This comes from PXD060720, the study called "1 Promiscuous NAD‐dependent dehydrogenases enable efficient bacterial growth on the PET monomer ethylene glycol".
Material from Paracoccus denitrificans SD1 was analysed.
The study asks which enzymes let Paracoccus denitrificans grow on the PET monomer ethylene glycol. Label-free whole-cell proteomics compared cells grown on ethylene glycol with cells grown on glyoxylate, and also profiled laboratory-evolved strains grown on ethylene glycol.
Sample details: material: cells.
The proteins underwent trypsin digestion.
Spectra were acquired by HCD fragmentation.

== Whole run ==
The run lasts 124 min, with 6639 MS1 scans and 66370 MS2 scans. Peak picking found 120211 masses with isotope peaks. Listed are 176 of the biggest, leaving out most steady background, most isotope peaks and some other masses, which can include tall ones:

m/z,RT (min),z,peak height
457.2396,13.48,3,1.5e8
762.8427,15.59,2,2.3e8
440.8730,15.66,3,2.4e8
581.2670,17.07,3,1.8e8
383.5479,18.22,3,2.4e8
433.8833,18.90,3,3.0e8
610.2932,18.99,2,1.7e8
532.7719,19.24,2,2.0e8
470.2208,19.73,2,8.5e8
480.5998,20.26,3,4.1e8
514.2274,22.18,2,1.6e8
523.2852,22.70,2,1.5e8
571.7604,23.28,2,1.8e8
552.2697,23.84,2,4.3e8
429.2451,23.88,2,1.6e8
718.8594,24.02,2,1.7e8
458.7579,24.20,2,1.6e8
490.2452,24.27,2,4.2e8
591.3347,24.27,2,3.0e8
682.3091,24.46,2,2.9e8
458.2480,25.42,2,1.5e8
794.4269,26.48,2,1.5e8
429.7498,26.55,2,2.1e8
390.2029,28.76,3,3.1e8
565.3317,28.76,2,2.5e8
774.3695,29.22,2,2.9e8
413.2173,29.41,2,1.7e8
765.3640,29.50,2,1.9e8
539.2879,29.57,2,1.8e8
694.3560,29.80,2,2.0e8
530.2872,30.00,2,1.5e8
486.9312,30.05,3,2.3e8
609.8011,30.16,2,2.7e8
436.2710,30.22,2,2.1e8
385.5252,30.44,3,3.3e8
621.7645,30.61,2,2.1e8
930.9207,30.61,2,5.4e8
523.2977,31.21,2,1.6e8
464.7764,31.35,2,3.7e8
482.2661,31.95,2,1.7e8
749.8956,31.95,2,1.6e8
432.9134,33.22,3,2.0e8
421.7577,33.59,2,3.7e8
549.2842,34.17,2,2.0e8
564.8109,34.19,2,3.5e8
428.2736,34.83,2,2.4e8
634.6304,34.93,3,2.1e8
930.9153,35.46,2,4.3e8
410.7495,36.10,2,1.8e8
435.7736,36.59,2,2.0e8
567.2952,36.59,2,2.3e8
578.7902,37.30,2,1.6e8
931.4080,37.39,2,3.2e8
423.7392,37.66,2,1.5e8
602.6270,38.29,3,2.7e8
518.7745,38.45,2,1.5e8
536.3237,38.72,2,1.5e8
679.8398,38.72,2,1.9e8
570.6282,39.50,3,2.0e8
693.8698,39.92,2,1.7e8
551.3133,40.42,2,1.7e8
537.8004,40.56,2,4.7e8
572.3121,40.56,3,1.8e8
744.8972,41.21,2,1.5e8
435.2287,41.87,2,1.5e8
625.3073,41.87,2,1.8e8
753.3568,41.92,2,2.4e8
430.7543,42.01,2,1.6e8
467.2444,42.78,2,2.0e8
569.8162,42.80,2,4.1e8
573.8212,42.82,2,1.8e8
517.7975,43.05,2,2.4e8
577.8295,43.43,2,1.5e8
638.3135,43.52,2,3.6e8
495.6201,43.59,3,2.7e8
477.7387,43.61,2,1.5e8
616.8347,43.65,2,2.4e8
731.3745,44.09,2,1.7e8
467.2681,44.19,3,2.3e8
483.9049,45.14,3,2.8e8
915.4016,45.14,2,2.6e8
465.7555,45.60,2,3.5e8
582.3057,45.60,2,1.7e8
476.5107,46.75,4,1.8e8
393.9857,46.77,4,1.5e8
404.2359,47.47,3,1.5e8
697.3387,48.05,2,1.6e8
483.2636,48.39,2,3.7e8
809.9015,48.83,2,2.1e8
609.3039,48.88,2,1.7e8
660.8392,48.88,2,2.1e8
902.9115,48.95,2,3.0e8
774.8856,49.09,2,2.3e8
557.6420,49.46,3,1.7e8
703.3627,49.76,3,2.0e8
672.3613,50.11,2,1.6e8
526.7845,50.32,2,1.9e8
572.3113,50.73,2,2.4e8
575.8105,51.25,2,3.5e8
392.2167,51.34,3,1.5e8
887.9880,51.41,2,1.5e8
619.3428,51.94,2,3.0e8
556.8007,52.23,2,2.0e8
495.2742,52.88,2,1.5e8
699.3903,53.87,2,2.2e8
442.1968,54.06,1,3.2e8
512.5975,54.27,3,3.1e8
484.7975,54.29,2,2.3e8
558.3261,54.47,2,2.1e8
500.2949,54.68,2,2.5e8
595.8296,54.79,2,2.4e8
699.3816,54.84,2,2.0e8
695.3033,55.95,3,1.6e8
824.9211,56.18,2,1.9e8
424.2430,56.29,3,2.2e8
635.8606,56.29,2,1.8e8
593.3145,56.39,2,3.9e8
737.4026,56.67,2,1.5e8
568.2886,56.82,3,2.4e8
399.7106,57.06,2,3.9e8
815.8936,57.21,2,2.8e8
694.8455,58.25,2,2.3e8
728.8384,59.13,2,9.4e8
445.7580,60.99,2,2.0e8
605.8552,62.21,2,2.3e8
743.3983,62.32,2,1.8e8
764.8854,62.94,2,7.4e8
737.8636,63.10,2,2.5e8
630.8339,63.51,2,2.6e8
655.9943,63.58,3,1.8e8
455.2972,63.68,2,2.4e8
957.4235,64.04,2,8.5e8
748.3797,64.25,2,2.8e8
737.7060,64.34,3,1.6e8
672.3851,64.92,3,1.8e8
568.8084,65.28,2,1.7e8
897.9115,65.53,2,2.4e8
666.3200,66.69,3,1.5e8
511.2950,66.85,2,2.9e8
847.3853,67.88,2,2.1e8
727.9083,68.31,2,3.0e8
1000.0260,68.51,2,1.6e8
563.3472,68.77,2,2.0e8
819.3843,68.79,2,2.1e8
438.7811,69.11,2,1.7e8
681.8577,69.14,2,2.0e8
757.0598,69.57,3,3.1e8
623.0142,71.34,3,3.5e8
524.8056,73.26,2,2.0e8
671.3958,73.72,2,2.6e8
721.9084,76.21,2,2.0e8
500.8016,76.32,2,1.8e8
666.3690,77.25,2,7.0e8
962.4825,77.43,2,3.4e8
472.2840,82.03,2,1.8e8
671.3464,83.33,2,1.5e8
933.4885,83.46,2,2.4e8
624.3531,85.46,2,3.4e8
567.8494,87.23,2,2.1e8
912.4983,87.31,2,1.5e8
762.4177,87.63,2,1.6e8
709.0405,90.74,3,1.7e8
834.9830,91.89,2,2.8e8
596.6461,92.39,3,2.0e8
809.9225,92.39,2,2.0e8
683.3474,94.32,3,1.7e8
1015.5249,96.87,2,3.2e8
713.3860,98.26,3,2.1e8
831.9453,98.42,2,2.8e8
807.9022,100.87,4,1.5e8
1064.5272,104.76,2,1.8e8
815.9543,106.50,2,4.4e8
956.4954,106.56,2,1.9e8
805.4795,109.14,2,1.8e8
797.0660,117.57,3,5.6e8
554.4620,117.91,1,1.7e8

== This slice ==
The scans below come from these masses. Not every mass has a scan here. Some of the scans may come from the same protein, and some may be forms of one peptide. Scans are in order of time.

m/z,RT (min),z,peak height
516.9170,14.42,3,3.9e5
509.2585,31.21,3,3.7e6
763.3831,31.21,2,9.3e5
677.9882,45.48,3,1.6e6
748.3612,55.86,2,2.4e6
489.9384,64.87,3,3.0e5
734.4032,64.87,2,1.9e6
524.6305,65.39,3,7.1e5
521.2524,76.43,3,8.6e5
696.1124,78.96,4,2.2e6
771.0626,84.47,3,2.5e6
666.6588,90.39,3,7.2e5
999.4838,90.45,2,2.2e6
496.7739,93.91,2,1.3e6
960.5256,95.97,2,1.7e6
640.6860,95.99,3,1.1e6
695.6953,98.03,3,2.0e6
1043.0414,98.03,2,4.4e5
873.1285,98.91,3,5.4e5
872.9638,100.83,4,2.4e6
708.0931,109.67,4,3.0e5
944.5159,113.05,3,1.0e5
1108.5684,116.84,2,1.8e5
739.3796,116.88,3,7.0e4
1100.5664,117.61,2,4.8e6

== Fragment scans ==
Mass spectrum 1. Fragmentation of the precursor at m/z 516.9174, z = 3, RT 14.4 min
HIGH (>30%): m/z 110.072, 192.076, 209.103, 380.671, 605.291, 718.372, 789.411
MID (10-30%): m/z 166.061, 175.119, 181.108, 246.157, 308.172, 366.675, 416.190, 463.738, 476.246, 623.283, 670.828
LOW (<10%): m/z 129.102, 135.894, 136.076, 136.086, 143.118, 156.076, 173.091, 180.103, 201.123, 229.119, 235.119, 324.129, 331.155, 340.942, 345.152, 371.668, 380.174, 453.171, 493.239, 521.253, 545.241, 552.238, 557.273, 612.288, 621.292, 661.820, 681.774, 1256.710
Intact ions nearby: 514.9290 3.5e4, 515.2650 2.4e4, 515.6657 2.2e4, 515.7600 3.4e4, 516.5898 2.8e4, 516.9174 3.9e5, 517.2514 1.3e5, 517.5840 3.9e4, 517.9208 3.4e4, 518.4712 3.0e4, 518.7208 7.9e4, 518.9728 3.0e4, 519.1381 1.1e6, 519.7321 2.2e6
Proposed peptide: no reliable match
A peptide near this m/z would explain some peaks: AHVEANHAIETEAR/3 at m/z 516.59, with y1 175.119, b2 209.103, y2 246.157, b3 308.172, y4 476.246, y5 605.291, y6 718.372, y7 789.411

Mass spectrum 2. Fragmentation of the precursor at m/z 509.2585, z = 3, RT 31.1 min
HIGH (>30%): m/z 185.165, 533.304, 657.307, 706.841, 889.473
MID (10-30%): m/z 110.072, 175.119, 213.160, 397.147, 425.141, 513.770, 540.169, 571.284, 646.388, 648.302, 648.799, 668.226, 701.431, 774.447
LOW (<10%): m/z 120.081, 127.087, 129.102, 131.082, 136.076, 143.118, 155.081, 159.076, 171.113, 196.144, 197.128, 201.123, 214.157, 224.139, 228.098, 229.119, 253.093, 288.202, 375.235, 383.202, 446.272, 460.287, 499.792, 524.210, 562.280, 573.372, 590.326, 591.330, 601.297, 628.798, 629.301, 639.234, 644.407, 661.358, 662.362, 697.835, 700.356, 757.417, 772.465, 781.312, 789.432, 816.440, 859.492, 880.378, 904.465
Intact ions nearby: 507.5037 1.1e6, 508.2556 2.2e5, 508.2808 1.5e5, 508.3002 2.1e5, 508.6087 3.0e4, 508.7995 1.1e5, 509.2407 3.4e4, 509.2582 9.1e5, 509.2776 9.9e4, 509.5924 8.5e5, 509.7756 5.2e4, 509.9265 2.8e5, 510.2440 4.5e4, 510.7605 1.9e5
Proposed peptide: IVGDDHDQISASIR
Assignment confidence: 99%
Source protein: Molybdopterin binding domain (Pden_1980, A1B3H8)
Identified fragments:
- 110.072: H immonium
- 131.082: internal SA-28
- 159.076: internal SA
- 175.119: y1
- 185.165: a2
- 201.123: internal IS
- 213.160: b2
- 253.093: internal DH
- 288.202: y2
- 375.235: y3
- 425.141: internal GDDH
- 446.272: y4
- 513.770: y9^2+
- 533.304: y5
- 562.280: y10-18^2+
- 571.284: y10^2+
- 628.798: y11^2+
- 646.388: y6
- 648.302: y12-18^2+
- 648.799: y12-17^2+
- 657.307: y12^2+
- 697.835: y13-18^2+
- 706.841: y13^2+
- 757.417: y7-17
- 774.447: y7
- 880.378: b8
- 889.473: y8

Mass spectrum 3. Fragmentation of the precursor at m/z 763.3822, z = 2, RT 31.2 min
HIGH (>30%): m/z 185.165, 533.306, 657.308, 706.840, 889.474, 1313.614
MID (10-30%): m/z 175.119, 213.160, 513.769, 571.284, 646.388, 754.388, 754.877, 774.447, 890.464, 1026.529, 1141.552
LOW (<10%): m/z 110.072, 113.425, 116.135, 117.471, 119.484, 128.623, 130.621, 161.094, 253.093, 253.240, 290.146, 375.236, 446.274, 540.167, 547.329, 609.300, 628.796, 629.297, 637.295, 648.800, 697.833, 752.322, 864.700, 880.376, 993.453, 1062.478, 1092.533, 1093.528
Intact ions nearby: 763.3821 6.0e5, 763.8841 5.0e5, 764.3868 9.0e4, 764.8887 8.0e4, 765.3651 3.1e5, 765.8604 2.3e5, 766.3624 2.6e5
Same neutral mass as scan 2, in a different charge state and at about the same time. Recurring here: scan 2's y6, y7, y8, y9^2+, y10^2+, y11^2+, y12^2+ and y13^2+.
Proposed peptide: IVGDDHDQISASIR
Assignment confidence: 99%
Source protein: Molybdopterin binding domain (Pden_1980, A1B3H8)
Identified fragments:
- 110.072: H immonium
- 175.119: y1
- 185.165: a2
- 213.160: b2
- 253.093: internal DH
- 375.236: y3
- 446.274: y4
- 513.769: y9^2+
- 533.306: y5
- 571.284: y10^2+
- 609.300: a6
- 628.796: y11^2+
- 629.297: y11^2+ isotope
- 637.295: b6
- 646.388: y6
- 648.800: y12-17^2+
- 657.308: y12^2+
- 697.833: y13-18^2+
- 706.840: y13^2+
- 752.322: b7
- 754.388: p-18^2+
- 754.877: p-17^2+
- 774.447: y7
- 880.376: b8
- 889.474: y8
- 993.453: b9
- 1026.529: y9
- 1062.478: b10-18
- 1141.552: y10
- 1313.614: y12

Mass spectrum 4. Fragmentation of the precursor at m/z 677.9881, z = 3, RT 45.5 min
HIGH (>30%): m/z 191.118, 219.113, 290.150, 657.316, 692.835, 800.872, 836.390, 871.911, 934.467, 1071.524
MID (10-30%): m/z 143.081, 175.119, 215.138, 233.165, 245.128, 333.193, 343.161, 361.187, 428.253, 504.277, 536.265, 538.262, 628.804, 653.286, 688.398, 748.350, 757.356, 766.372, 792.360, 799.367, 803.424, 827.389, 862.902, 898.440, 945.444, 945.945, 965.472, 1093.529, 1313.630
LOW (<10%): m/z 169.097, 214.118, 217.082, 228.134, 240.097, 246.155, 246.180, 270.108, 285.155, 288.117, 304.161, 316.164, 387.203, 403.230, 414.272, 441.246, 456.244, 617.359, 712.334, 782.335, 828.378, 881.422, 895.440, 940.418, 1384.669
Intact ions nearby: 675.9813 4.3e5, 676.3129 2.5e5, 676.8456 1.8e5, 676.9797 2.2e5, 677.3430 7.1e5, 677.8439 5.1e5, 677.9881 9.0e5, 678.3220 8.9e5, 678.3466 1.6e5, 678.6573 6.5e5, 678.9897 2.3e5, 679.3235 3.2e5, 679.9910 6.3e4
Proposed peptide: AAFAASEAGGQHMDALTVER
Assignment confidence: 99%
Source protein: Molybdopterin dehydrogenase, FAD-binding protein (Pden_4257, A1B9X7)
Identified fragments:
- 143.081: b2
- 175.119: y1
- 191.118: internal AF-28
- 215.138: internal LT
- 217.082: internal SE
- 219.113: internal AF
- 270.108: internal ASE-18
- 288.117: internal ASE
- 290.150: b3
- 304.161: y2
- 333.193: a4
- 361.187: b4
- 403.230: y3
- 504.277: y4
- 536.265: y9^2+
- 617.359: y5
- 628.804: y11^2+
- 657.316: y12^2+
- 688.398: y6
- 692.835: y13^2+
- 748.350: y14-18^2+
- 757.356: y14^2+
- 792.360: y15-17^2+
- 800.872: y15^2+
- 803.424: y7
- 827.389: y16-18^2+
- 836.390: y16^2+
- 862.902: y17-18^2+
- 871.911: y17^2+
- 934.467: y8
- 945.444: y18^2+
- 945.945: y18^2+ isotope
- 1071.524: y9
- 1313.630: y12
- 1384.669: y13
Another precursor seems to contribute: FIQQAIDYEAR/2 at m/z 677.34, with y2 246.155, y4 538.262, y5 653.286, y6 766.372, y8 965.472, y9 1093.529

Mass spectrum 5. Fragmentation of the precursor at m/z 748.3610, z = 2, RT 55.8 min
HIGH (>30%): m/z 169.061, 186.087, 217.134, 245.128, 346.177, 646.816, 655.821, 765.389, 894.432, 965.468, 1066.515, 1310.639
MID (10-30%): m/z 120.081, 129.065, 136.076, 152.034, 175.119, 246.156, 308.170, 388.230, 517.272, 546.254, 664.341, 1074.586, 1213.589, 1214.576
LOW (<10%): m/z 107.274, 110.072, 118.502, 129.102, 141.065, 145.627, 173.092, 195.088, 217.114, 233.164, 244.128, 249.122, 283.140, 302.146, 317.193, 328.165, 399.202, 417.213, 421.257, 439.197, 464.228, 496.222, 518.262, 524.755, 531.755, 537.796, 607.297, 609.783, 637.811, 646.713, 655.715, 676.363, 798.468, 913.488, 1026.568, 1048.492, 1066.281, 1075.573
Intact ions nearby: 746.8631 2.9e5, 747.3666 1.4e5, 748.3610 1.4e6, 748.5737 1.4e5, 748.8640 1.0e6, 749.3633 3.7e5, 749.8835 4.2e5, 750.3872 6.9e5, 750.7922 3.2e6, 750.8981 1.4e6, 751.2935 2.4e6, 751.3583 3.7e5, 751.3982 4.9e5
Proposed peptide: GQPFTAETFEAAAR
Assignment confidence: 99%
Source protein: Molybdopterin dehydrogenase, FAD-binding protein (Pden_4257, A1B9X7)
Identified fragments:
- 120.081: F immonium
- 169.061: b2-17
- 173.092: internal TA
- 175.119: y1
- 186.087: b2
- 217.134: internal PF-28
- 245.128: internal PF
- 246.156: y2
- 249.122: internal FT
- 283.140: b3
- 317.193: y3
- 328.165: internal PFT-18
- 346.177: internal PFT
- 388.230: y4
- 417.213: internal PFTA
- 517.272: y5
- 524.755: y10-18^2+
- 546.254: internal PFTAE
- 607.297: y11^2+
- 646.816: y12-18^2+
- 655.821: y12^2+
- 664.341: y6
- 765.389: y7
- 894.432: y8
- 965.468: y9
- 1066.515: y10
- 1213.589: y11
- 1310.639: y12

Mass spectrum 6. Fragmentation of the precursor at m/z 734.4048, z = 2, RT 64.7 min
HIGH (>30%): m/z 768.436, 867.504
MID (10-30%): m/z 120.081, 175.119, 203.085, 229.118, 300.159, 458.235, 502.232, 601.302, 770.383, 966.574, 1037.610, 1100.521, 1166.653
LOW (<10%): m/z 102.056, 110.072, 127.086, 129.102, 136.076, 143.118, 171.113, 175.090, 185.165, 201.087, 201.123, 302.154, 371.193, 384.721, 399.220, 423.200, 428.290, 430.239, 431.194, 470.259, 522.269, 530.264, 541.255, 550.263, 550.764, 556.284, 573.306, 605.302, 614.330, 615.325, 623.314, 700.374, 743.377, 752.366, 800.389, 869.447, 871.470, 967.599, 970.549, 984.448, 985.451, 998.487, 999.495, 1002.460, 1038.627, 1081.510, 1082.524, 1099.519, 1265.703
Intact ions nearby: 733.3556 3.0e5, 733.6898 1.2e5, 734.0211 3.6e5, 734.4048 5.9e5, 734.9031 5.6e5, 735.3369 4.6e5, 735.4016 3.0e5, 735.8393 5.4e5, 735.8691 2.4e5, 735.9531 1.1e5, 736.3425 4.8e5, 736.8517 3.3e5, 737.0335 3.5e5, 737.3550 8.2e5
Proposed peptide: AMVEAVVPQLPTGR
Assignment confidence: 99%
Source protein: Molybdopterin binding domain (Pden_1980, A1B3H8)
Identified fragments:
- 102.056: E immonium
- 143.118: internal AV-28
- 171.113: internal AV
- 175.090: a2
- 175.119: y1
- 201.087: internal EA
- 201.123: internal VE-28
- 203.085: b2
- 229.118: internal VE
- 302.154: b3
- 384.721: y7^2+
- 430.239: y4
- 431.194: b4
- 502.232: b5
- 573.306: a6
- 601.302: b6
- 700.374: b7
- 768.436: y7
- 867.504: y8
- 966.574: y9
- 1037.610: y10
- 1166.653: y11

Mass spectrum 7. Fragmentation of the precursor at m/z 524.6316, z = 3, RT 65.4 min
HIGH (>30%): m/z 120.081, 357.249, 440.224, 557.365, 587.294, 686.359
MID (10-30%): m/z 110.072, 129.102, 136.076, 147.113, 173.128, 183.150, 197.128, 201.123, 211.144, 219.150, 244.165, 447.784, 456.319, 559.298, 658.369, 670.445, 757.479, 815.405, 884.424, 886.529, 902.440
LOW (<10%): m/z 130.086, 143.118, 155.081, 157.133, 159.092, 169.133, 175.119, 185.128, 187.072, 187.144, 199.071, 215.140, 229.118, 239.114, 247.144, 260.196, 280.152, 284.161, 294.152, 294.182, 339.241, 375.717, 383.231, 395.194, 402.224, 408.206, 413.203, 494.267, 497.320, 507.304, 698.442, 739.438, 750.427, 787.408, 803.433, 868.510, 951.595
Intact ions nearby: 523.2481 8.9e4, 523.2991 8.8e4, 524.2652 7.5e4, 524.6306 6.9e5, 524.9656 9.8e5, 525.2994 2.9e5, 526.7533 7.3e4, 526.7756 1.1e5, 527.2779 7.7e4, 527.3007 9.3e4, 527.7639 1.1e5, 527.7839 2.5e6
Proposed peptide: RPGEFVESITVPLK
Assignment confidence: 99%
Source protein: Molybdopterin dehydrogenase, FAD-binding protein (Pden_4257, A1B9X7)
Identified fragments:
- 120.081: F immonium
- 129.102: y1-18
- 130.086: y1-17
- 147.113: y1
- 155.081: internal PG
- 169.133: internal VP-28
- 173.128: internal SI-28
- 183.150: internal PL-28
- 187.072: internal GE
- 187.144: internal IT-28
- 197.128: internal VP
- 201.123: internal SI
- 211.144: internal PL
- 215.140: internal IT
- 219.150: internal FV-28
- 229.118: internal VE
- 247.144: internal FV
- 260.196: y2
- 294.152: b5^2+
- 339.241: y3-18
- 357.249: y3
- 408.206: b7^2+
- 440.224: b4
- 456.319: y4
- 557.365: y5
- 559.298: a5
- 587.294: b5
- 658.369: a6
- 670.445: y6
- 686.359: b6
- 757.479: y7
- 787.408: a7
- 815.405: b7
- 868.510: y8-18
- 884.424: b8-18
- 886.529: y8
- 902.440: b8

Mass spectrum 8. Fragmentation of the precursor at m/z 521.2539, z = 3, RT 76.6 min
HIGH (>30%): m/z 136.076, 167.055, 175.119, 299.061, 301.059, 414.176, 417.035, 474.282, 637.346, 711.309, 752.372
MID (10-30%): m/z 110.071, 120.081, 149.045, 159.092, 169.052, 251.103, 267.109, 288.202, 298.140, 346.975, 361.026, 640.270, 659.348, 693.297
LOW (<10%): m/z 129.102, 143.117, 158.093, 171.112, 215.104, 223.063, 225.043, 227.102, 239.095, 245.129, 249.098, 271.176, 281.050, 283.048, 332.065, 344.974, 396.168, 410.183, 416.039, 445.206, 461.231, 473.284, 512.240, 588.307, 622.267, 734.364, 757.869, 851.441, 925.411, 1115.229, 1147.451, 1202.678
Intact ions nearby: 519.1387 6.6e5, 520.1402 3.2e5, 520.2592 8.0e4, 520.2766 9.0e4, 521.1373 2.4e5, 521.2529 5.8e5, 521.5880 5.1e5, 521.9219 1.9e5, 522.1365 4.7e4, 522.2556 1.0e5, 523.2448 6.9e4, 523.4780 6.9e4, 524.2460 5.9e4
Proposed peptide: EHFPEAVDYWLR
Assignment confidence: 99%
Source protein: Molybdopterin dehydrogenase, FAD-binding protein (Pden_4257, A1B9X7)
Identified fragments:
- 110.071: H immonium
- 120.081: F immonium
- 136.076: Y immonium
- 143.117: internal AV-28
- 158.093: y1-17
- 159.092: W immonium
- 171.112: internal AV
- 175.119: y1
- 215.104: internal VD
- 227.102: internal PE
- 245.129: internal FP
- 249.098: b2-18
- 267.109: b2
- 271.176: y2-17
- 288.202: y2
- 298.140: internal PEA
- 396.168: b3-18
- 414.176: b3
- 445.206: internal FPEA
- 474.282: y3
- 622.267: b5-18
- 637.346: y4
- 640.270: b5
- 693.297: b6-18
- 711.309: b6
- 734.364: y5-18
- 752.372: y5
- 851.441: y6
- 925.411: b8

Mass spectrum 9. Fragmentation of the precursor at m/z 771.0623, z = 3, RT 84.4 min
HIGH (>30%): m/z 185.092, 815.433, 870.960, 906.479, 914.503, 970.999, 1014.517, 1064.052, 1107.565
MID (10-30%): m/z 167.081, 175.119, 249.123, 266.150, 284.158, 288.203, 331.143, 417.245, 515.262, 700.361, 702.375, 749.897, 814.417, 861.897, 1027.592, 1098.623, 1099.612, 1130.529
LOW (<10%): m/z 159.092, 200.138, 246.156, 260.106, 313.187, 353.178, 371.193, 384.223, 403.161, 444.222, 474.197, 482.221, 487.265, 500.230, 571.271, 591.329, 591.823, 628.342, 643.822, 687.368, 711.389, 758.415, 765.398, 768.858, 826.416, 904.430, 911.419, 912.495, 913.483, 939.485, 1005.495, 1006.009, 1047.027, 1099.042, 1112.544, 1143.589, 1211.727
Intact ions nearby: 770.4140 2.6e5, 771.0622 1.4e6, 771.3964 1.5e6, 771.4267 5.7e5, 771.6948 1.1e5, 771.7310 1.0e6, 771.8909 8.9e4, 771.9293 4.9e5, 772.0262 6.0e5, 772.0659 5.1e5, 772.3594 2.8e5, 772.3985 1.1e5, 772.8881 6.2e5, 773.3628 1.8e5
Proposed peptide: PSVSEALEVLRPESDVADELR
Assignment confidence: 99%
Source protein: Molybdopterin binding domain (Pden_1980, A1B3H8)
Identified fragments:
- 167.081: b2-18
- 175.119: y1
- 185.092: b2
- 266.150: b3-18
- 284.158: b3
- 288.203: y2
- 353.178: b4-18
- 371.193: b4
- 417.245: y3
- 482.221: b5-18
- 500.230: b5
- 571.271: b6
- 591.329: b11^2+
- 643.822: y11^2+
- 700.361: y12^2+
- 702.375: y6
- 749.897: y13^2+
- 814.417: y14^2+
- 870.960: y15^2+
- 904.430: y8
- 906.479: y16^2+
- 970.999: y17^2+
- 1006.009: y18-17^2+
- 1014.517: y18^2+
- 1064.052: y19^2+
- 1099.042: y20-17^2+
- 1107.565: y20^2+
- 1130.529: y10

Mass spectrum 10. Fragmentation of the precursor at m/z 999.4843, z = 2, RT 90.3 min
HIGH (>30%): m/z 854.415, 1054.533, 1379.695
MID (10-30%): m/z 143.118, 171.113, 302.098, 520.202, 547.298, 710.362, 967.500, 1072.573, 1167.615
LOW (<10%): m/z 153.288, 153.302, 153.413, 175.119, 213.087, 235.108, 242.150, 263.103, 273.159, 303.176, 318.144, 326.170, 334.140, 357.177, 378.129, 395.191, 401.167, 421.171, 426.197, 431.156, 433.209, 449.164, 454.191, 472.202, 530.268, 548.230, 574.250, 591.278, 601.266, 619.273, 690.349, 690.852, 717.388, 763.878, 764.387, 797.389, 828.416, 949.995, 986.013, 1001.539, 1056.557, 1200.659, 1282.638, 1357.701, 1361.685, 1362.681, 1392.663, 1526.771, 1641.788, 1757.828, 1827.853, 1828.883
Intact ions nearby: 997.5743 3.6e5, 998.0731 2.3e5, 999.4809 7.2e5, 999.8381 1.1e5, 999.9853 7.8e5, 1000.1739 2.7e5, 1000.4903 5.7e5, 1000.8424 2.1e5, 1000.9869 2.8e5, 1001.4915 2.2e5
Proposed peptide: AVADDFPDLSLGSYPFQR
Assignment confidence: 99%
Source protein: Molybdopterin binding domain (Pden_1980, A1B3H8)
Identified fragments:
- 143.118: a2
- 171.113: b2
- 175.119: y1
- 213.087: internal PD
- 235.108: internal DF-28
- 242.150: b3
- 263.103: internal DF
- 302.098: internal ADD
- 303.176: y2
- 326.170: internal PDL
- 357.177: b4
- 378.129: internal DDF
- 401.167: internal VADD
- 449.164: internal ADDF
- 454.191: b5-18
- 472.202: b5
- 530.268: y4-17
- 547.298: y4
- 591.278: a6
- 601.266: b6-18
- 619.273: b6
- 690.349: y12^2+
- 690.852: y12^2+ isotope
- 710.362: y5
- 763.878: y13^2+
- 797.389: y6
- 854.415: y7
- 967.500: y8
- 1054.533: y9
- 1167.615: y10
- 1282.638: y11
- 1361.685: y12-18
- 1362.681: y12-18 isotope
- 1379.695: y12
- 1526.771: y13
- 1641.788: y14
- 1827.853: y16

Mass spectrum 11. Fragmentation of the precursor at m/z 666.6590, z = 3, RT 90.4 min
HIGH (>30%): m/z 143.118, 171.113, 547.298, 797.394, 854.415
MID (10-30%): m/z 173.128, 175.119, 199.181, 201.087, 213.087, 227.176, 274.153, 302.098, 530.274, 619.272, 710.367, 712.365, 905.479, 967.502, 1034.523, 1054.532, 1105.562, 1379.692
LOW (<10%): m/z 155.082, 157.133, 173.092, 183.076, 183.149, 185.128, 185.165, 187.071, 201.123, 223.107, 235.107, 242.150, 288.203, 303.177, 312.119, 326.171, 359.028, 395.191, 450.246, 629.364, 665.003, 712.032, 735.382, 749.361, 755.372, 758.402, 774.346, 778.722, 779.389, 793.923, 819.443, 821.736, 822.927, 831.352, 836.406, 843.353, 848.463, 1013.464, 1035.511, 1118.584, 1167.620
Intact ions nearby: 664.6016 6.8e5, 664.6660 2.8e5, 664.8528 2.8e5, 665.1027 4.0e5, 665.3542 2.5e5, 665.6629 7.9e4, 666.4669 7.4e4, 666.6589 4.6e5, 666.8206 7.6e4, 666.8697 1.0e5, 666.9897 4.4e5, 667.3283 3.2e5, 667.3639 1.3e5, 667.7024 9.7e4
Same neutral mass as scan 10, in a different charge state and at about the same time. The peaks in common include that scan's y4, y5, y6, y7, y8, y9, y10 and y12.
Proposed peptide: AVADDFPDLSLGSYPFQR
Assignment confidence: 99%
Source protein: Molybdopterin binding domain (Pden_1980, A1B3H8)
Identified fragments:
- 143.118: a2
- 171.113: b2
- 173.128: internal LS-28
- 175.119: y1
- 187.071: internal AD
- 201.123: internal LS
- 213.087: internal PD
- 242.150: b3
- 274.153: y4^2+
- 302.098: internal ADD
- 303.177: y2
- 326.171: internal PDL
- 450.246: y3
- 530.274: y4-17
- 547.298: y4
- 619.272: b6
- 710.367: y5
- 755.372: y13-17^2+
- 779.389: y6-18
- 797.394: y6
- 831.352: b8
- 836.406: y7-18
- 854.415: y7
- 967.502: y8
- 1013.464: b10-18
- 1054.532: y9
- 1167.620: y10
- 1379.692: y12

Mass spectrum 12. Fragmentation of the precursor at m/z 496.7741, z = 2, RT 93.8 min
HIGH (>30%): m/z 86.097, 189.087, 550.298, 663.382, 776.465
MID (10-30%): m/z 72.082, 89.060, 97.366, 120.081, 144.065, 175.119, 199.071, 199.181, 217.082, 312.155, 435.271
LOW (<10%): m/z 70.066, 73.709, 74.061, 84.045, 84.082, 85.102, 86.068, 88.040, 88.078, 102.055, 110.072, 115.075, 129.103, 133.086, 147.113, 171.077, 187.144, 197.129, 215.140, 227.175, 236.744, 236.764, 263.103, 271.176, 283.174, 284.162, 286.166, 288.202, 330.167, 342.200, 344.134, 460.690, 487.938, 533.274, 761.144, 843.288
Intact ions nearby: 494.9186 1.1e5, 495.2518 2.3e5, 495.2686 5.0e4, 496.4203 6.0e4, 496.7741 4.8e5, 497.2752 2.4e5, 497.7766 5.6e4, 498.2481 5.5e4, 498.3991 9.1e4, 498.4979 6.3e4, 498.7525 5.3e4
Proposed peptide: DTLLDFLR
Assignment confidence: 99%
Source protein: Molybdopterin dehydrogenase, FAD-binding protein (Pden_4257, A1B9X7)
Identified fragments:
- 74.061: T immonium
- 86.097: L/I immonium
- 88.040: a1
- 120.081: F immonium
- 175.119: y1
- 187.144: internal TL-28
- 189.087: a2
- 197.129: internal TL-18
- 199.071: b2-18
- 199.181: internal LL-28
- 215.140: internal TL
- 217.082: b2
- 227.175: internal LL
- 263.103: internal DF
- 271.176: y2-17
- 288.202: y2
- 312.155: b3-18
- 330.167: b3
- 342.200: internal LLD
- 435.271: y3
- 533.274: y4-17
- 550.298: y4
- 663.382: y5
- 776.465: y6

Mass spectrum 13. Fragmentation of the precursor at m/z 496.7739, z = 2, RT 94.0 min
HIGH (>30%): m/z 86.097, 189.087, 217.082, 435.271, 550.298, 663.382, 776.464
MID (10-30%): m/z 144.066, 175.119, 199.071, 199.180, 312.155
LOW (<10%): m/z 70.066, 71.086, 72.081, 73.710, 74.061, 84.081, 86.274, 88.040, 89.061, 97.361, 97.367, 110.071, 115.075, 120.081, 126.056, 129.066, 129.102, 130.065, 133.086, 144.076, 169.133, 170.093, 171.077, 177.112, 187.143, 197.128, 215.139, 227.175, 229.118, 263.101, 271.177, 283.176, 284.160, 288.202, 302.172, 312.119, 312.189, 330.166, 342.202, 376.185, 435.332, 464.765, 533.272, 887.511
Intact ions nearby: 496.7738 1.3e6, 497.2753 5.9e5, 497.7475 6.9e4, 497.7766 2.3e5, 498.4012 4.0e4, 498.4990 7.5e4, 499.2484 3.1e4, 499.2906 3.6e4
Same precursor as scan 12 and at about the same time. The peaks in common include scan 12's b2, b3, y1, y2, y3, y4, y5 and y6.
Proposed peptide: DTLLDFLR
Assignment confidence: 99%
Source protein: Molybdopterin dehydrogenase, FAD-binding protein (Pden_4257, A1B9X7)
Identified fragments:
- 74.061: T immonium
- 86.097: L/I immonium
- 88.040: a1
- 120.081: F immonium
- 175.119: y1
- 187.143: internal TL-28
- 189.087: a2
- 197.128: internal TL-18
- 199.071: b2-18
- 199.180: internal LL-28
- 215.139: internal TL
- 217.082: b2
- 227.175: internal LL
- 229.118: internal LD
- 263.101: internal DF
- 271.177: y2-17
- 288.202: y2
- 302.172: a3
- 312.155: b3-18
- 330.166: b3
- 342.202: internal LLD
- 376.185: internal LDF
- 435.271: y3
- 533.272: y4-17
- 550.298: y4
- 663.382: y5
- 776.464: y6

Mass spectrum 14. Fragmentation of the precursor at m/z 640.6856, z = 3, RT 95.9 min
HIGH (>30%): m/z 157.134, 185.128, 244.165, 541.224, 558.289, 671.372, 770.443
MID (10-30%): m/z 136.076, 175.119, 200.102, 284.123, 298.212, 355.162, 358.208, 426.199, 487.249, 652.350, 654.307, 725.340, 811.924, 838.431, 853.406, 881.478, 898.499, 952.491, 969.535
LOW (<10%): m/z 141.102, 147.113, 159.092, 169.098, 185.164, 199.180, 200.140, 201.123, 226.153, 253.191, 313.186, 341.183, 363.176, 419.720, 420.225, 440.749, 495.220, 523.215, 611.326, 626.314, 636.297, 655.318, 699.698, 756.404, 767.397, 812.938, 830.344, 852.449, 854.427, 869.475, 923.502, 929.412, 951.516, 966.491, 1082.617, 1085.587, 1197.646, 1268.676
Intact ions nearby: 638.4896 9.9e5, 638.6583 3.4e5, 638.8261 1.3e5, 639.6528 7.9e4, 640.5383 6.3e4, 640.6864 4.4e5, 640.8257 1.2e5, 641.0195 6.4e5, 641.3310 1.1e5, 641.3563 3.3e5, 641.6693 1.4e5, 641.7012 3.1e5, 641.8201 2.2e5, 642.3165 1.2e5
Proposed peptide: AILPADAADLAQVLAENPK
Assignment confidence: 99%
Source protein: Molybdopterin dehydrogenase, FAD-binding protein (Pden_4257, A1B9X7)
Identified fragments:
- 141.102: internal PA-28
- 147.113: y1
- 157.134: a2
- 169.098: internal PA
- 185.128: b2
- 200.102: internal AQ
- 226.153: y2-18
- 244.165: y2
- 284.123: internal PAD
- 298.212: b3
- 313.186: internal LAQ
- 341.183: y3-17
- 355.162: internal PADA
- 358.208: y3
- 426.199: internal PADAA
- 440.749: y8-18^2+
- 487.249: y4
- 541.224: internal PADAAD
- 558.289: y5
- 671.372: y6
- 770.443: y7
- 811.924: y16^2+
- 838.431: b9
- 881.478: y8-17
- 898.499: y8
- 951.516: b10
- 969.535: y9
- 1082.617: y10
- 1197.646: y11
- 1268.676: y12

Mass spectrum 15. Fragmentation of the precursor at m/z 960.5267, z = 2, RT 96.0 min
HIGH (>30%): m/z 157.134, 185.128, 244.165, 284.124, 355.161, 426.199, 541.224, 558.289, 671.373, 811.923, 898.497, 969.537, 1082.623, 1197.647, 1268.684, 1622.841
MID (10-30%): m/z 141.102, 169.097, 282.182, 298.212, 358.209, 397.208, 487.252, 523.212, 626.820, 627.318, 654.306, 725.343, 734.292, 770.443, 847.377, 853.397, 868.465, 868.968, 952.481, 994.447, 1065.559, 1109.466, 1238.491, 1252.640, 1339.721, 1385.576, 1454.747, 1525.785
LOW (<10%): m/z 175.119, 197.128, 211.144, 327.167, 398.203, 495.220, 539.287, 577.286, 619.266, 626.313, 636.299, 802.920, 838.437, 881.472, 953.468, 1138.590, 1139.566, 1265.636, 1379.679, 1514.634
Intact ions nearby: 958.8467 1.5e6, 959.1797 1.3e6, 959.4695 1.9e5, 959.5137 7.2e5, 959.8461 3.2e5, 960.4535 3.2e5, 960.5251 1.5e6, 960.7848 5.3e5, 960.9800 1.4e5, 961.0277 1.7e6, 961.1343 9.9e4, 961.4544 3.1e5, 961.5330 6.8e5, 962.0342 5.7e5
The same neutral mass as scan 14, at another charge and at about the same time. The peaks in common include scan 14's y6, y7, y8, y9, y10, y11, y12 and y16^2+.
Proposed peptide: AILPADAADLAQVLAENPK
Assignment confidence: 99%
Source protein: Molybdopterin dehydrogenase, FAD-binding protein (Pden_4257, A1B9X7)
Identified fragments:
- 141.102: internal PA-28
- 157.134: a2
- 169.097: internal PA
- 185.128: b2
- 211.144: internal LP
- 244.165: y2
- 282.182: internal LPA
- 284.124: internal PAD
- 298.212: b3
- 355.161: internal PADA
- 358.209: y3
- 397.208: internal LPAD
- 426.199: internal PADAA
- 487.252: y4
- 541.224: internal PADAAD
- 558.289: y5
- 671.373: y6
- 770.443: y7
- 802.920: y16-18^2+
- 811.923: y16^2+
- 838.437: b9
- 868.465: y17^2+
- 868.968: y17^2+ isotope
- 881.472: y8-17
- 898.497: y8
- 969.537: y9
- 1082.623: y10
- 1197.647: y11
- 1268.684: y12
- 1339.721: y13
- 1454.747: y14
- 1525.785: y15
- 1622.841: y16
Another precursor seems to contribute: VPVFVGHSESVNIEFEDFLDEDEAR/3 at m/z 960.45, with y1 175.119, b2 197.128, y5 619.266, y6 734.292, y7 847.377, y8 994.447, b11 1138.590, b12 1252.640, y11 1385.576, y12 1514.634

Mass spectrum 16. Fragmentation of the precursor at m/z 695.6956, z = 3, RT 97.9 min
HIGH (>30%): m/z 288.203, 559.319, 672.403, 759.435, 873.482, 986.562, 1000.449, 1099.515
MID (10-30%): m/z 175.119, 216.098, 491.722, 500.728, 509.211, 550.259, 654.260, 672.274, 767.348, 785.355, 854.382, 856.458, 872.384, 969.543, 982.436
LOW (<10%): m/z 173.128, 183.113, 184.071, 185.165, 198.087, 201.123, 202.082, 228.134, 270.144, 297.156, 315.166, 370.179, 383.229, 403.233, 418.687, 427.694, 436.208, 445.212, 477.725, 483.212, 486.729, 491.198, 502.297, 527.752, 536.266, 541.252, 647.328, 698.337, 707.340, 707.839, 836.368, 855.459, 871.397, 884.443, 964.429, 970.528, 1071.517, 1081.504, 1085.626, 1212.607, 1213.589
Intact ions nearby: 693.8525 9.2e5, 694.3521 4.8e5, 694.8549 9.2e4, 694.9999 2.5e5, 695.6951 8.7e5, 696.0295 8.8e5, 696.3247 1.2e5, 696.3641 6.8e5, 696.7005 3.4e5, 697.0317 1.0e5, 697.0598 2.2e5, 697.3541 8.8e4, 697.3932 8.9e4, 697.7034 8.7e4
Proposed peptide: EGNAHYLSQVLNSIGVDLR
Assignment confidence: 99%
Source protein: Molybdopterin binding domain (Pden_1980, A1B3H8)
Identified fragments:
- 173.128: internal LS-28
- 175.119: y1
- 183.113: internal LS-18
- 184.071: internal NS-18
- 198.087: internal SQ-18
- 201.123: internal LS
- 202.082: internal NS
- 216.098: internal SQ
- 228.134: internal QV
- 288.203: y2
- 297.156: internal SQV-18
- 315.166: internal SQV
- 403.233: y3
- 427.694: b8-18^2+
- 491.198: b5-18
- 491.722: b9-18^2+
- 500.728: b9^2+
- 502.297: y4
- 509.211: b5
- 541.252: b10-18^2+
- 550.259: b10^2+
- 559.319: y5
- 654.260: b6-18
- 672.274: b6
- 672.403: y6
- 698.337: b13-18^2+
- 707.340: b13^2+
- 707.839: b13^2+ isotope
- 759.435: y7
- 767.348: b7-18
- 785.355: b7
- 854.382: b8-18
- 855.459: y8-18
- 856.458: y8-17
- 872.384: b8
- 873.482: y8
- 969.543: y9-17
- 982.436: b9-18
- 986.562: y9
- 1000.449: b9
- 1071.517: a10
- 1081.504: b10-18
- 1085.626: y10
- 1099.515: b10
- 1212.607: b11

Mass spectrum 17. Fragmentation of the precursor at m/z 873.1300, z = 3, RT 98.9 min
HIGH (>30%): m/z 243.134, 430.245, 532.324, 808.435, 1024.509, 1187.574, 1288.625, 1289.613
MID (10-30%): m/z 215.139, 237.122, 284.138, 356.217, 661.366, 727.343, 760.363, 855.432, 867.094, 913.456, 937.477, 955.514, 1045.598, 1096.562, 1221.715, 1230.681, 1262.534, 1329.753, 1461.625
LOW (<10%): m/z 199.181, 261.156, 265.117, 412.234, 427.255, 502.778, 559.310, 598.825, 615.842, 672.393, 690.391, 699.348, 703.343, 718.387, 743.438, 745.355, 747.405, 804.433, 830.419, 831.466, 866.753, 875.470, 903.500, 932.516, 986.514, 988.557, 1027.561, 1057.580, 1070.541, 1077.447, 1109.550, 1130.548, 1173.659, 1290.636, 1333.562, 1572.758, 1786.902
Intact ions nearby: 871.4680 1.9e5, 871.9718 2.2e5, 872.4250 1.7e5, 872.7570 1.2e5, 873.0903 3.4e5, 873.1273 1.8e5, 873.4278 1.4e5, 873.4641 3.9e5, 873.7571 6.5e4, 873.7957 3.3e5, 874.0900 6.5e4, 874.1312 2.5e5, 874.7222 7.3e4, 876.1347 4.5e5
Proposed peptide: IEIAPGHITIGAGVTYSEFEPFLR
Assignment confidence: 99%
Source protein: Molybdopterin dehydrogenase, FAD-binding protein (Pden_4257, A1B9X7)
Identified fragments:
- 215.139: a2
- 237.122: internal TY-28
- 243.134: b2
- 265.117: internal TY
- 356.217: b3
- 427.255: b4
- 532.324: y4
- 615.842: b13^2+
- 661.366: y5
- 690.391: a7
- 718.387: b7
- 808.435: y6
- 831.466: b8
- 932.516: b9
- 937.477: y7
- 1024.509: y8
- 1045.598: b10
- 1173.659: b12
- 1187.574: y9
- 1230.681: b13
- 1288.625: y10
- 1329.753: b14
- 1572.758: y14
- 1786.902: y16

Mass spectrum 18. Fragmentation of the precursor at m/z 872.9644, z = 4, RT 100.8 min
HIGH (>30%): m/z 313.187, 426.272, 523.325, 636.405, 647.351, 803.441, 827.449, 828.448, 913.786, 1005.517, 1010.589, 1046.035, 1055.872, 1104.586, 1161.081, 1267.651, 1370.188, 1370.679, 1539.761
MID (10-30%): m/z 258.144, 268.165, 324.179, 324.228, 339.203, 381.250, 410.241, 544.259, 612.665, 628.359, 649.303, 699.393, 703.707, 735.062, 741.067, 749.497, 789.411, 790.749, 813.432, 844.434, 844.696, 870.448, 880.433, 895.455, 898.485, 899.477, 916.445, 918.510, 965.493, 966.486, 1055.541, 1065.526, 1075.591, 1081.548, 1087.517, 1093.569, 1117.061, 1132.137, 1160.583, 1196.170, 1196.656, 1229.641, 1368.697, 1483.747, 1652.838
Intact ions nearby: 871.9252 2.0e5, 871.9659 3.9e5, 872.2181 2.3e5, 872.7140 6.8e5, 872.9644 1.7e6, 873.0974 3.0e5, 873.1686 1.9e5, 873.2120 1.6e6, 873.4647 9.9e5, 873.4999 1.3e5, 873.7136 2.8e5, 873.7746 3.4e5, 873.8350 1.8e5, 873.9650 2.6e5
Proposed peptide: IPLGAALIPNAHSAAPGFHIGNTYVMAGVPEVFR via the M+1 peak
Assignment confidence: 99%
Source protein: Molybdopterin binding domain (Pden_1980, A1B3H8)
Identified fragments:
- 268.165: internal PLG
- 313.187: internal LGAA
- 324.179: y5^2+
- 324.228: b3
- 339.203: internal PLGA
- 381.250: b4
- 410.241: internal PLGAA
- 523.325: b6
- 612.665: b19^3+
- 628.359: b13^2+
- 636.405: b7
- 647.351: y5
- 699.393: b15^2+
- 741.067: b23^3+
- 749.497: b8
- 803.441: y7
- 828.448: b25^3+
- 895.455: y16^2+
- 913.786: y26^3+
- 918.510: b19^2+
- 1005.517: y9
- 1046.035: y19^2+
- 1055.541: y31^3+
- 1055.872: y31^3+ isotope
- 1081.548: y20^2+
- 1104.586: y10
- 1117.061: y21^2+
- 1160.583: y22^2+
- 1161.081: y22^2+ isotope
- 1267.651: y11
- 1368.697: y12
- 1370.188: y26^2+
- 1370.679: y26^2+ isotope
- 1539.761: y14
- 1652.838: y15

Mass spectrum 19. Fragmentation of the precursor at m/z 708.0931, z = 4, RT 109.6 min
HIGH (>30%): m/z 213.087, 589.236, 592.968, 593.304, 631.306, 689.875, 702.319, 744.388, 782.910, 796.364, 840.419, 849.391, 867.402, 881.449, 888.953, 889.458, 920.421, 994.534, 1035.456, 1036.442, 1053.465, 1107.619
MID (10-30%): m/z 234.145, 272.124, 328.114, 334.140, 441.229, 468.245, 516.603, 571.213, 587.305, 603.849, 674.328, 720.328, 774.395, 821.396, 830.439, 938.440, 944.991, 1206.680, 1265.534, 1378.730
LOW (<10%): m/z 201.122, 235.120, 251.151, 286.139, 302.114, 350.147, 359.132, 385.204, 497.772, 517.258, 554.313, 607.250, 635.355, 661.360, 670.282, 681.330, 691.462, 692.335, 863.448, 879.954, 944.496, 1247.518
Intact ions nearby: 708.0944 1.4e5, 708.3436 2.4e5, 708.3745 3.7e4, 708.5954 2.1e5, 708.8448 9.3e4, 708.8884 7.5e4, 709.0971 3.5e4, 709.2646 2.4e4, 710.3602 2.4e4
Proposed peptide: EGAPHDLFADPDWGDVLIHLYSFSK
Assignment confidence: 99%
Source protein: aspartate transaminase (Pden_2134, A1B3Y2)
Identified fragments:
- 213.087: internal DP
- 234.145: y2
- 235.120: internal PH
- 251.151: internal IH
- 272.124: internal GDV
- 302.114: internal DW
- 328.114: internal DPD
- 334.140: internal FAD
- 350.147: internal PHD
- 359.132: internal DWG
- 385.204: internal GDVL
- 441.229: y7^2+
- 468.245: y4
- 497.772: y8^2+
- 554.313: y9^2+
- 571.213: internal PDWGD
- 589.236: b6-18
- 592.968: y15^3+
- 593.304: y15^3+ isotope
- 603.849: y10^2+
- 607.250: b6
- 631.306: y5
- 661.360: y11^2+
- 670.282: internal PDWGDV
- 681.330: internal PHDLFA
- 689.875: y12^2+
- 692.335: a7
- 702.319: b7-18
- 720.328: b7
- 744.388: y6
- 774.395: y13-17^2+
- 782.910: y13^2+
- 840.419: y14^2+
- 849.391: b8-18
- 863.448: y7-18
- 867.402: b8
- 879.954: y15-18^2+
- 881.449: y7
- 888.953: y15^2+
- 889.458: y15^2+ isotope
- 920.421: b9-18
- 938.440: b9
- 994.534: y8
- 1035.456: b10-18
- 1053.465: b10
- 1107.619: y9
- 1206.680: y10
- 1247.518: b12-18
- 1265.534: b12
- 1378.730: y12

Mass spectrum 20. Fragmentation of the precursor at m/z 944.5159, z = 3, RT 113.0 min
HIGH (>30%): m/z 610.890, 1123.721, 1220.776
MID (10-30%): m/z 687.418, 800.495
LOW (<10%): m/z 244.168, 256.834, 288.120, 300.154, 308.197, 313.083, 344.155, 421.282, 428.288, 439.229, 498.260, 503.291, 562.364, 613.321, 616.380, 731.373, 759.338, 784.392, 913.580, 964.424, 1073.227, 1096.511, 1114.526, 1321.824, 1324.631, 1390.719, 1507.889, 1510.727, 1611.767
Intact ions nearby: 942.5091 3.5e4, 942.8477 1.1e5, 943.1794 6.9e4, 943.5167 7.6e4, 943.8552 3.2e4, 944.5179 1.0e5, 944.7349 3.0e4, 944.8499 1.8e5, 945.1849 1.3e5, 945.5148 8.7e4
Proposed peptide: NAGTIGGNVAN[+0.9840]GSPIGETPPLLIALGASLR
Assignment confidence: 80%
Source protein: Molybdopterin dehydrogenase, FAD-binding protein (Pden_4257, A1B9X7), if the peptide is right
Identified fragments:
- 288.120: internal GET
- 300.154: internal IGE
- 308.197: internal PPL
- 344.155: b4
- 421.282: internal PPLL
- 439.229: b5-18
- 498.260: internal PIGET
- 503.291: y5
- 562.364: y11^2+
- 610.890: y12^2+
- 616.380: y6
- 687.418: y7
- 784.392: b9
- 800.495: y8
- 913.580: y9
- 1096.511: b13-18
- 1114.526: b13
- 1123.721: y11
- 1220.776: y12
- 1321.824: y13
- 1324.631: b15
- 1507.889: y15
- 1510.727: b17
- 1611.767: b18

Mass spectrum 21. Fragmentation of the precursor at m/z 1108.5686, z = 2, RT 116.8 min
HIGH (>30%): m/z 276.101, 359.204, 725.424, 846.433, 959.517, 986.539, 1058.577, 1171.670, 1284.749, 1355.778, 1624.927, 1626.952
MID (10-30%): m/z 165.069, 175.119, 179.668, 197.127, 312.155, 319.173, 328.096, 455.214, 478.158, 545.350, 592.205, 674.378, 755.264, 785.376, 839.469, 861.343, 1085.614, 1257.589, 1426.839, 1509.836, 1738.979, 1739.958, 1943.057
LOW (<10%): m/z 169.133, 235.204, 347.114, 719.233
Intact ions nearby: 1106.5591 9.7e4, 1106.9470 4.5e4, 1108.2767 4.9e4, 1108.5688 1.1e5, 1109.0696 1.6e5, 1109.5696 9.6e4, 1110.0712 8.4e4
Proposed peptide: M[+15.9949]QSDNPTAAILVIGDEILSGR
Assignment confidence: 99%
Source protein: Molybdopterin binding domain (Pden_1980, A1B3H8)
Identified fragments:
- 175.119: y1
- 276.101: b2
- 319.173: y3
- 478.158: b4
- 545.350: y5
- 592.205: b5
- 674.378: y6
- 846.433: y8
- 861.343: b8
- 959.517: y9
- 1058.577: y10
- 1171.670: y11
- 1284.749: y12
- 1355.778: y13
- 1426.839: y14
- 1509.836: y15-18
- 1624.927: y16
- 1738.979: y17

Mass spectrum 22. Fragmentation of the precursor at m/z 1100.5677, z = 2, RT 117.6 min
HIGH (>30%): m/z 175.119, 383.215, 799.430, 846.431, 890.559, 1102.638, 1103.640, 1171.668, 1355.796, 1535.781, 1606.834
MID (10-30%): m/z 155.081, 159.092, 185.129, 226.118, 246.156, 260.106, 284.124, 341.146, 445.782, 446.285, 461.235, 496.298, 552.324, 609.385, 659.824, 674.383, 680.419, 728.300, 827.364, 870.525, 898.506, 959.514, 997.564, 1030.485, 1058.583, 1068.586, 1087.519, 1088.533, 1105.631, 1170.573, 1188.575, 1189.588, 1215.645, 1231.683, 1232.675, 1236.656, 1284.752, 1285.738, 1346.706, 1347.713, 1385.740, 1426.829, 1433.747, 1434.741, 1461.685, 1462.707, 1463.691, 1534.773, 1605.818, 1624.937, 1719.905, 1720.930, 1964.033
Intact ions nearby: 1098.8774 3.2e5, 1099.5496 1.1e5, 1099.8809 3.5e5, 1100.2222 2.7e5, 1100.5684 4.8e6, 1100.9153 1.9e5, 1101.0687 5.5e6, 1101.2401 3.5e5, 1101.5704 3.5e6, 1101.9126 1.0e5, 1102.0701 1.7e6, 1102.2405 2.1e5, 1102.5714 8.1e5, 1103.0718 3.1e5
Compared with scan 21, this peptide measures about 16.00 Da lighter. Recurring here: scan 21's y8, y9, y10, y11, y12, y13, y14 and y16. Shifted by that mass: scan 21's b2 to 260.106.
Proposed peptide: MQSDNPTAAILVIGDEILSGR
Assignment confidence: 99%
Source protein: Molybdopterin binding domain (Pden_1980, A1B3H8)
Identified fragments:
- 175.119: y1
- 260.106: b2
- 674.383: y6
- 846.431: y8
- 959.514: y9
- 1058.583: y10
- 1171.668: y11
- 1284.752: y12
- 1355.796: y13
- 1426.829: y14
- 1624.937: y16

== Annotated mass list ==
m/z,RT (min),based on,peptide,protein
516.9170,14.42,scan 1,not assigned,-
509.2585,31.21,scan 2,IVGDDHDQISASIR,Molybdopterin binding domain (A1B3H8)
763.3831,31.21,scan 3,IVGDDHDQISASIR,Molybdopterin binding domain (A1B3H8)
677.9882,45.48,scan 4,AAFAASEAGGQHMDALTVER,"Molybdopterin dehydrogenase, FAD-binding protein (A1B9X7)"
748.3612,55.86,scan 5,GQPFTAETFEAAAR,"Molybdopterin dehydrogenase, FAD-binding protein (A1B9X7)"
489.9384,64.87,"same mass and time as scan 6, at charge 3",AMVEAVVPQLPTGR,Molybdopterin binding domain (A1B3H8)
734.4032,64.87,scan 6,AMVEAVVPQLPTGR,Molybdopterin binding domain (A1B3H8)
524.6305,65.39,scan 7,RPGEFVESITVPLK,"Molybdopterin dehydrogenase, FAD-binding protein (A1B9X7)"
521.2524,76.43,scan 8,EHFPEAVDYWLR,"Molybdopterin dehydrogenase, FAD-binding protein (A1B9X7)"
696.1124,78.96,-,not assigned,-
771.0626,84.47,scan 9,PSVSEALEVLRPESDVADELR,Molybdopterin binding domain (A1B3H8)
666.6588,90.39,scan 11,AVADDFPDLSLGSYPFQR,Molybdopterin binding domain (A1B3H8)
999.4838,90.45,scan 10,AVADDFPDLSLGSYPFQR,Molybdopterin binding domain (A1B3H8)
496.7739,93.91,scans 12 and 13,DTLLDFLR,"Molybdopterin dehydrogenase, FAD-binding protein (A1B9X7)"
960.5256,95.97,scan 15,AILPADAADLAQVLAENPK,"Molybdopterin dehydrogenase, FAD-binding protein (A1B9X7)"
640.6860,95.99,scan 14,AILPADAADLAQVLAENPK,"Molybdopterin dehydrogenase, FAD-binding protein (A1B9X7)"
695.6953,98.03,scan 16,EGNAHYLSQVLNSIGVDLR,Molybdopterin binding domain (A1B3H8)
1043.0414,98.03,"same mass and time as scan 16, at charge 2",EGNAHYLSQVLNSIGVDLR,Molybdopterin binding domain (A1B3H8)
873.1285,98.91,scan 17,IEIAPGHITIGAGVTYSEFEPFLR,"Molybdopterin dehydrogenase, FAD-binding protein (A1B9X7)"
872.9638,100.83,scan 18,IPLGAALIPNAHSAAPGFHIGNTYVMAGVPEVFR via the M+1 peak,Molybdopterin binding domain (A1B3H8)
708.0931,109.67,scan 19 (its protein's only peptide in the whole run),EGAPHDLFADPDWGDVLIHLYSFSK,aspartate transaminase (A1B3Y2) (rests on one peptide)
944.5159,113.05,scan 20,NAGTIGGNVAN[+0.9840]GSPIGETPPLLIALGASLR (uncertain),"Molybdopterin dehydrogenase, FAD-binding protein (A1B9X7), if the peptide is right"
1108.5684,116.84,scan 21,M[+15.9949]QSDNPTAAILVIGDEILSGR,Molybdopterin binding domain (A1B3H8)
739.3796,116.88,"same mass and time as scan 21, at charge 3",M[+15.9949]QSDNPTAAILVIGDEILSGR,Molybdopterin binding domain (A1B3H8)
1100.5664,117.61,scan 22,MQSDNPTAAILVIGDEILSGR,Molybdopterin binding domain (A1B3H8)

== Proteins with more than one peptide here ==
- Scans 2, 3, 6, 9, 10, 11, 16, 18, 21 and 22: 7 peptides of Molybdopterin binding domain (Pden_1980, A1B3H8). These scans cover residues 1-21, 24-42, 46-59 and 129-215 of its 246 residues.
- Scans 4, 5, 7, 8, 12, 13, 14, 15 and 17: 7 peptides of Molybdopterin dehydrogenase, FAD-binding protein (Pden_4257, A1B9X7). These scans cover residues 23-30, 156-175, 199-217, 253-288, 350-363 and 423-436 of its 481 residues. Scan 20 may belong here too.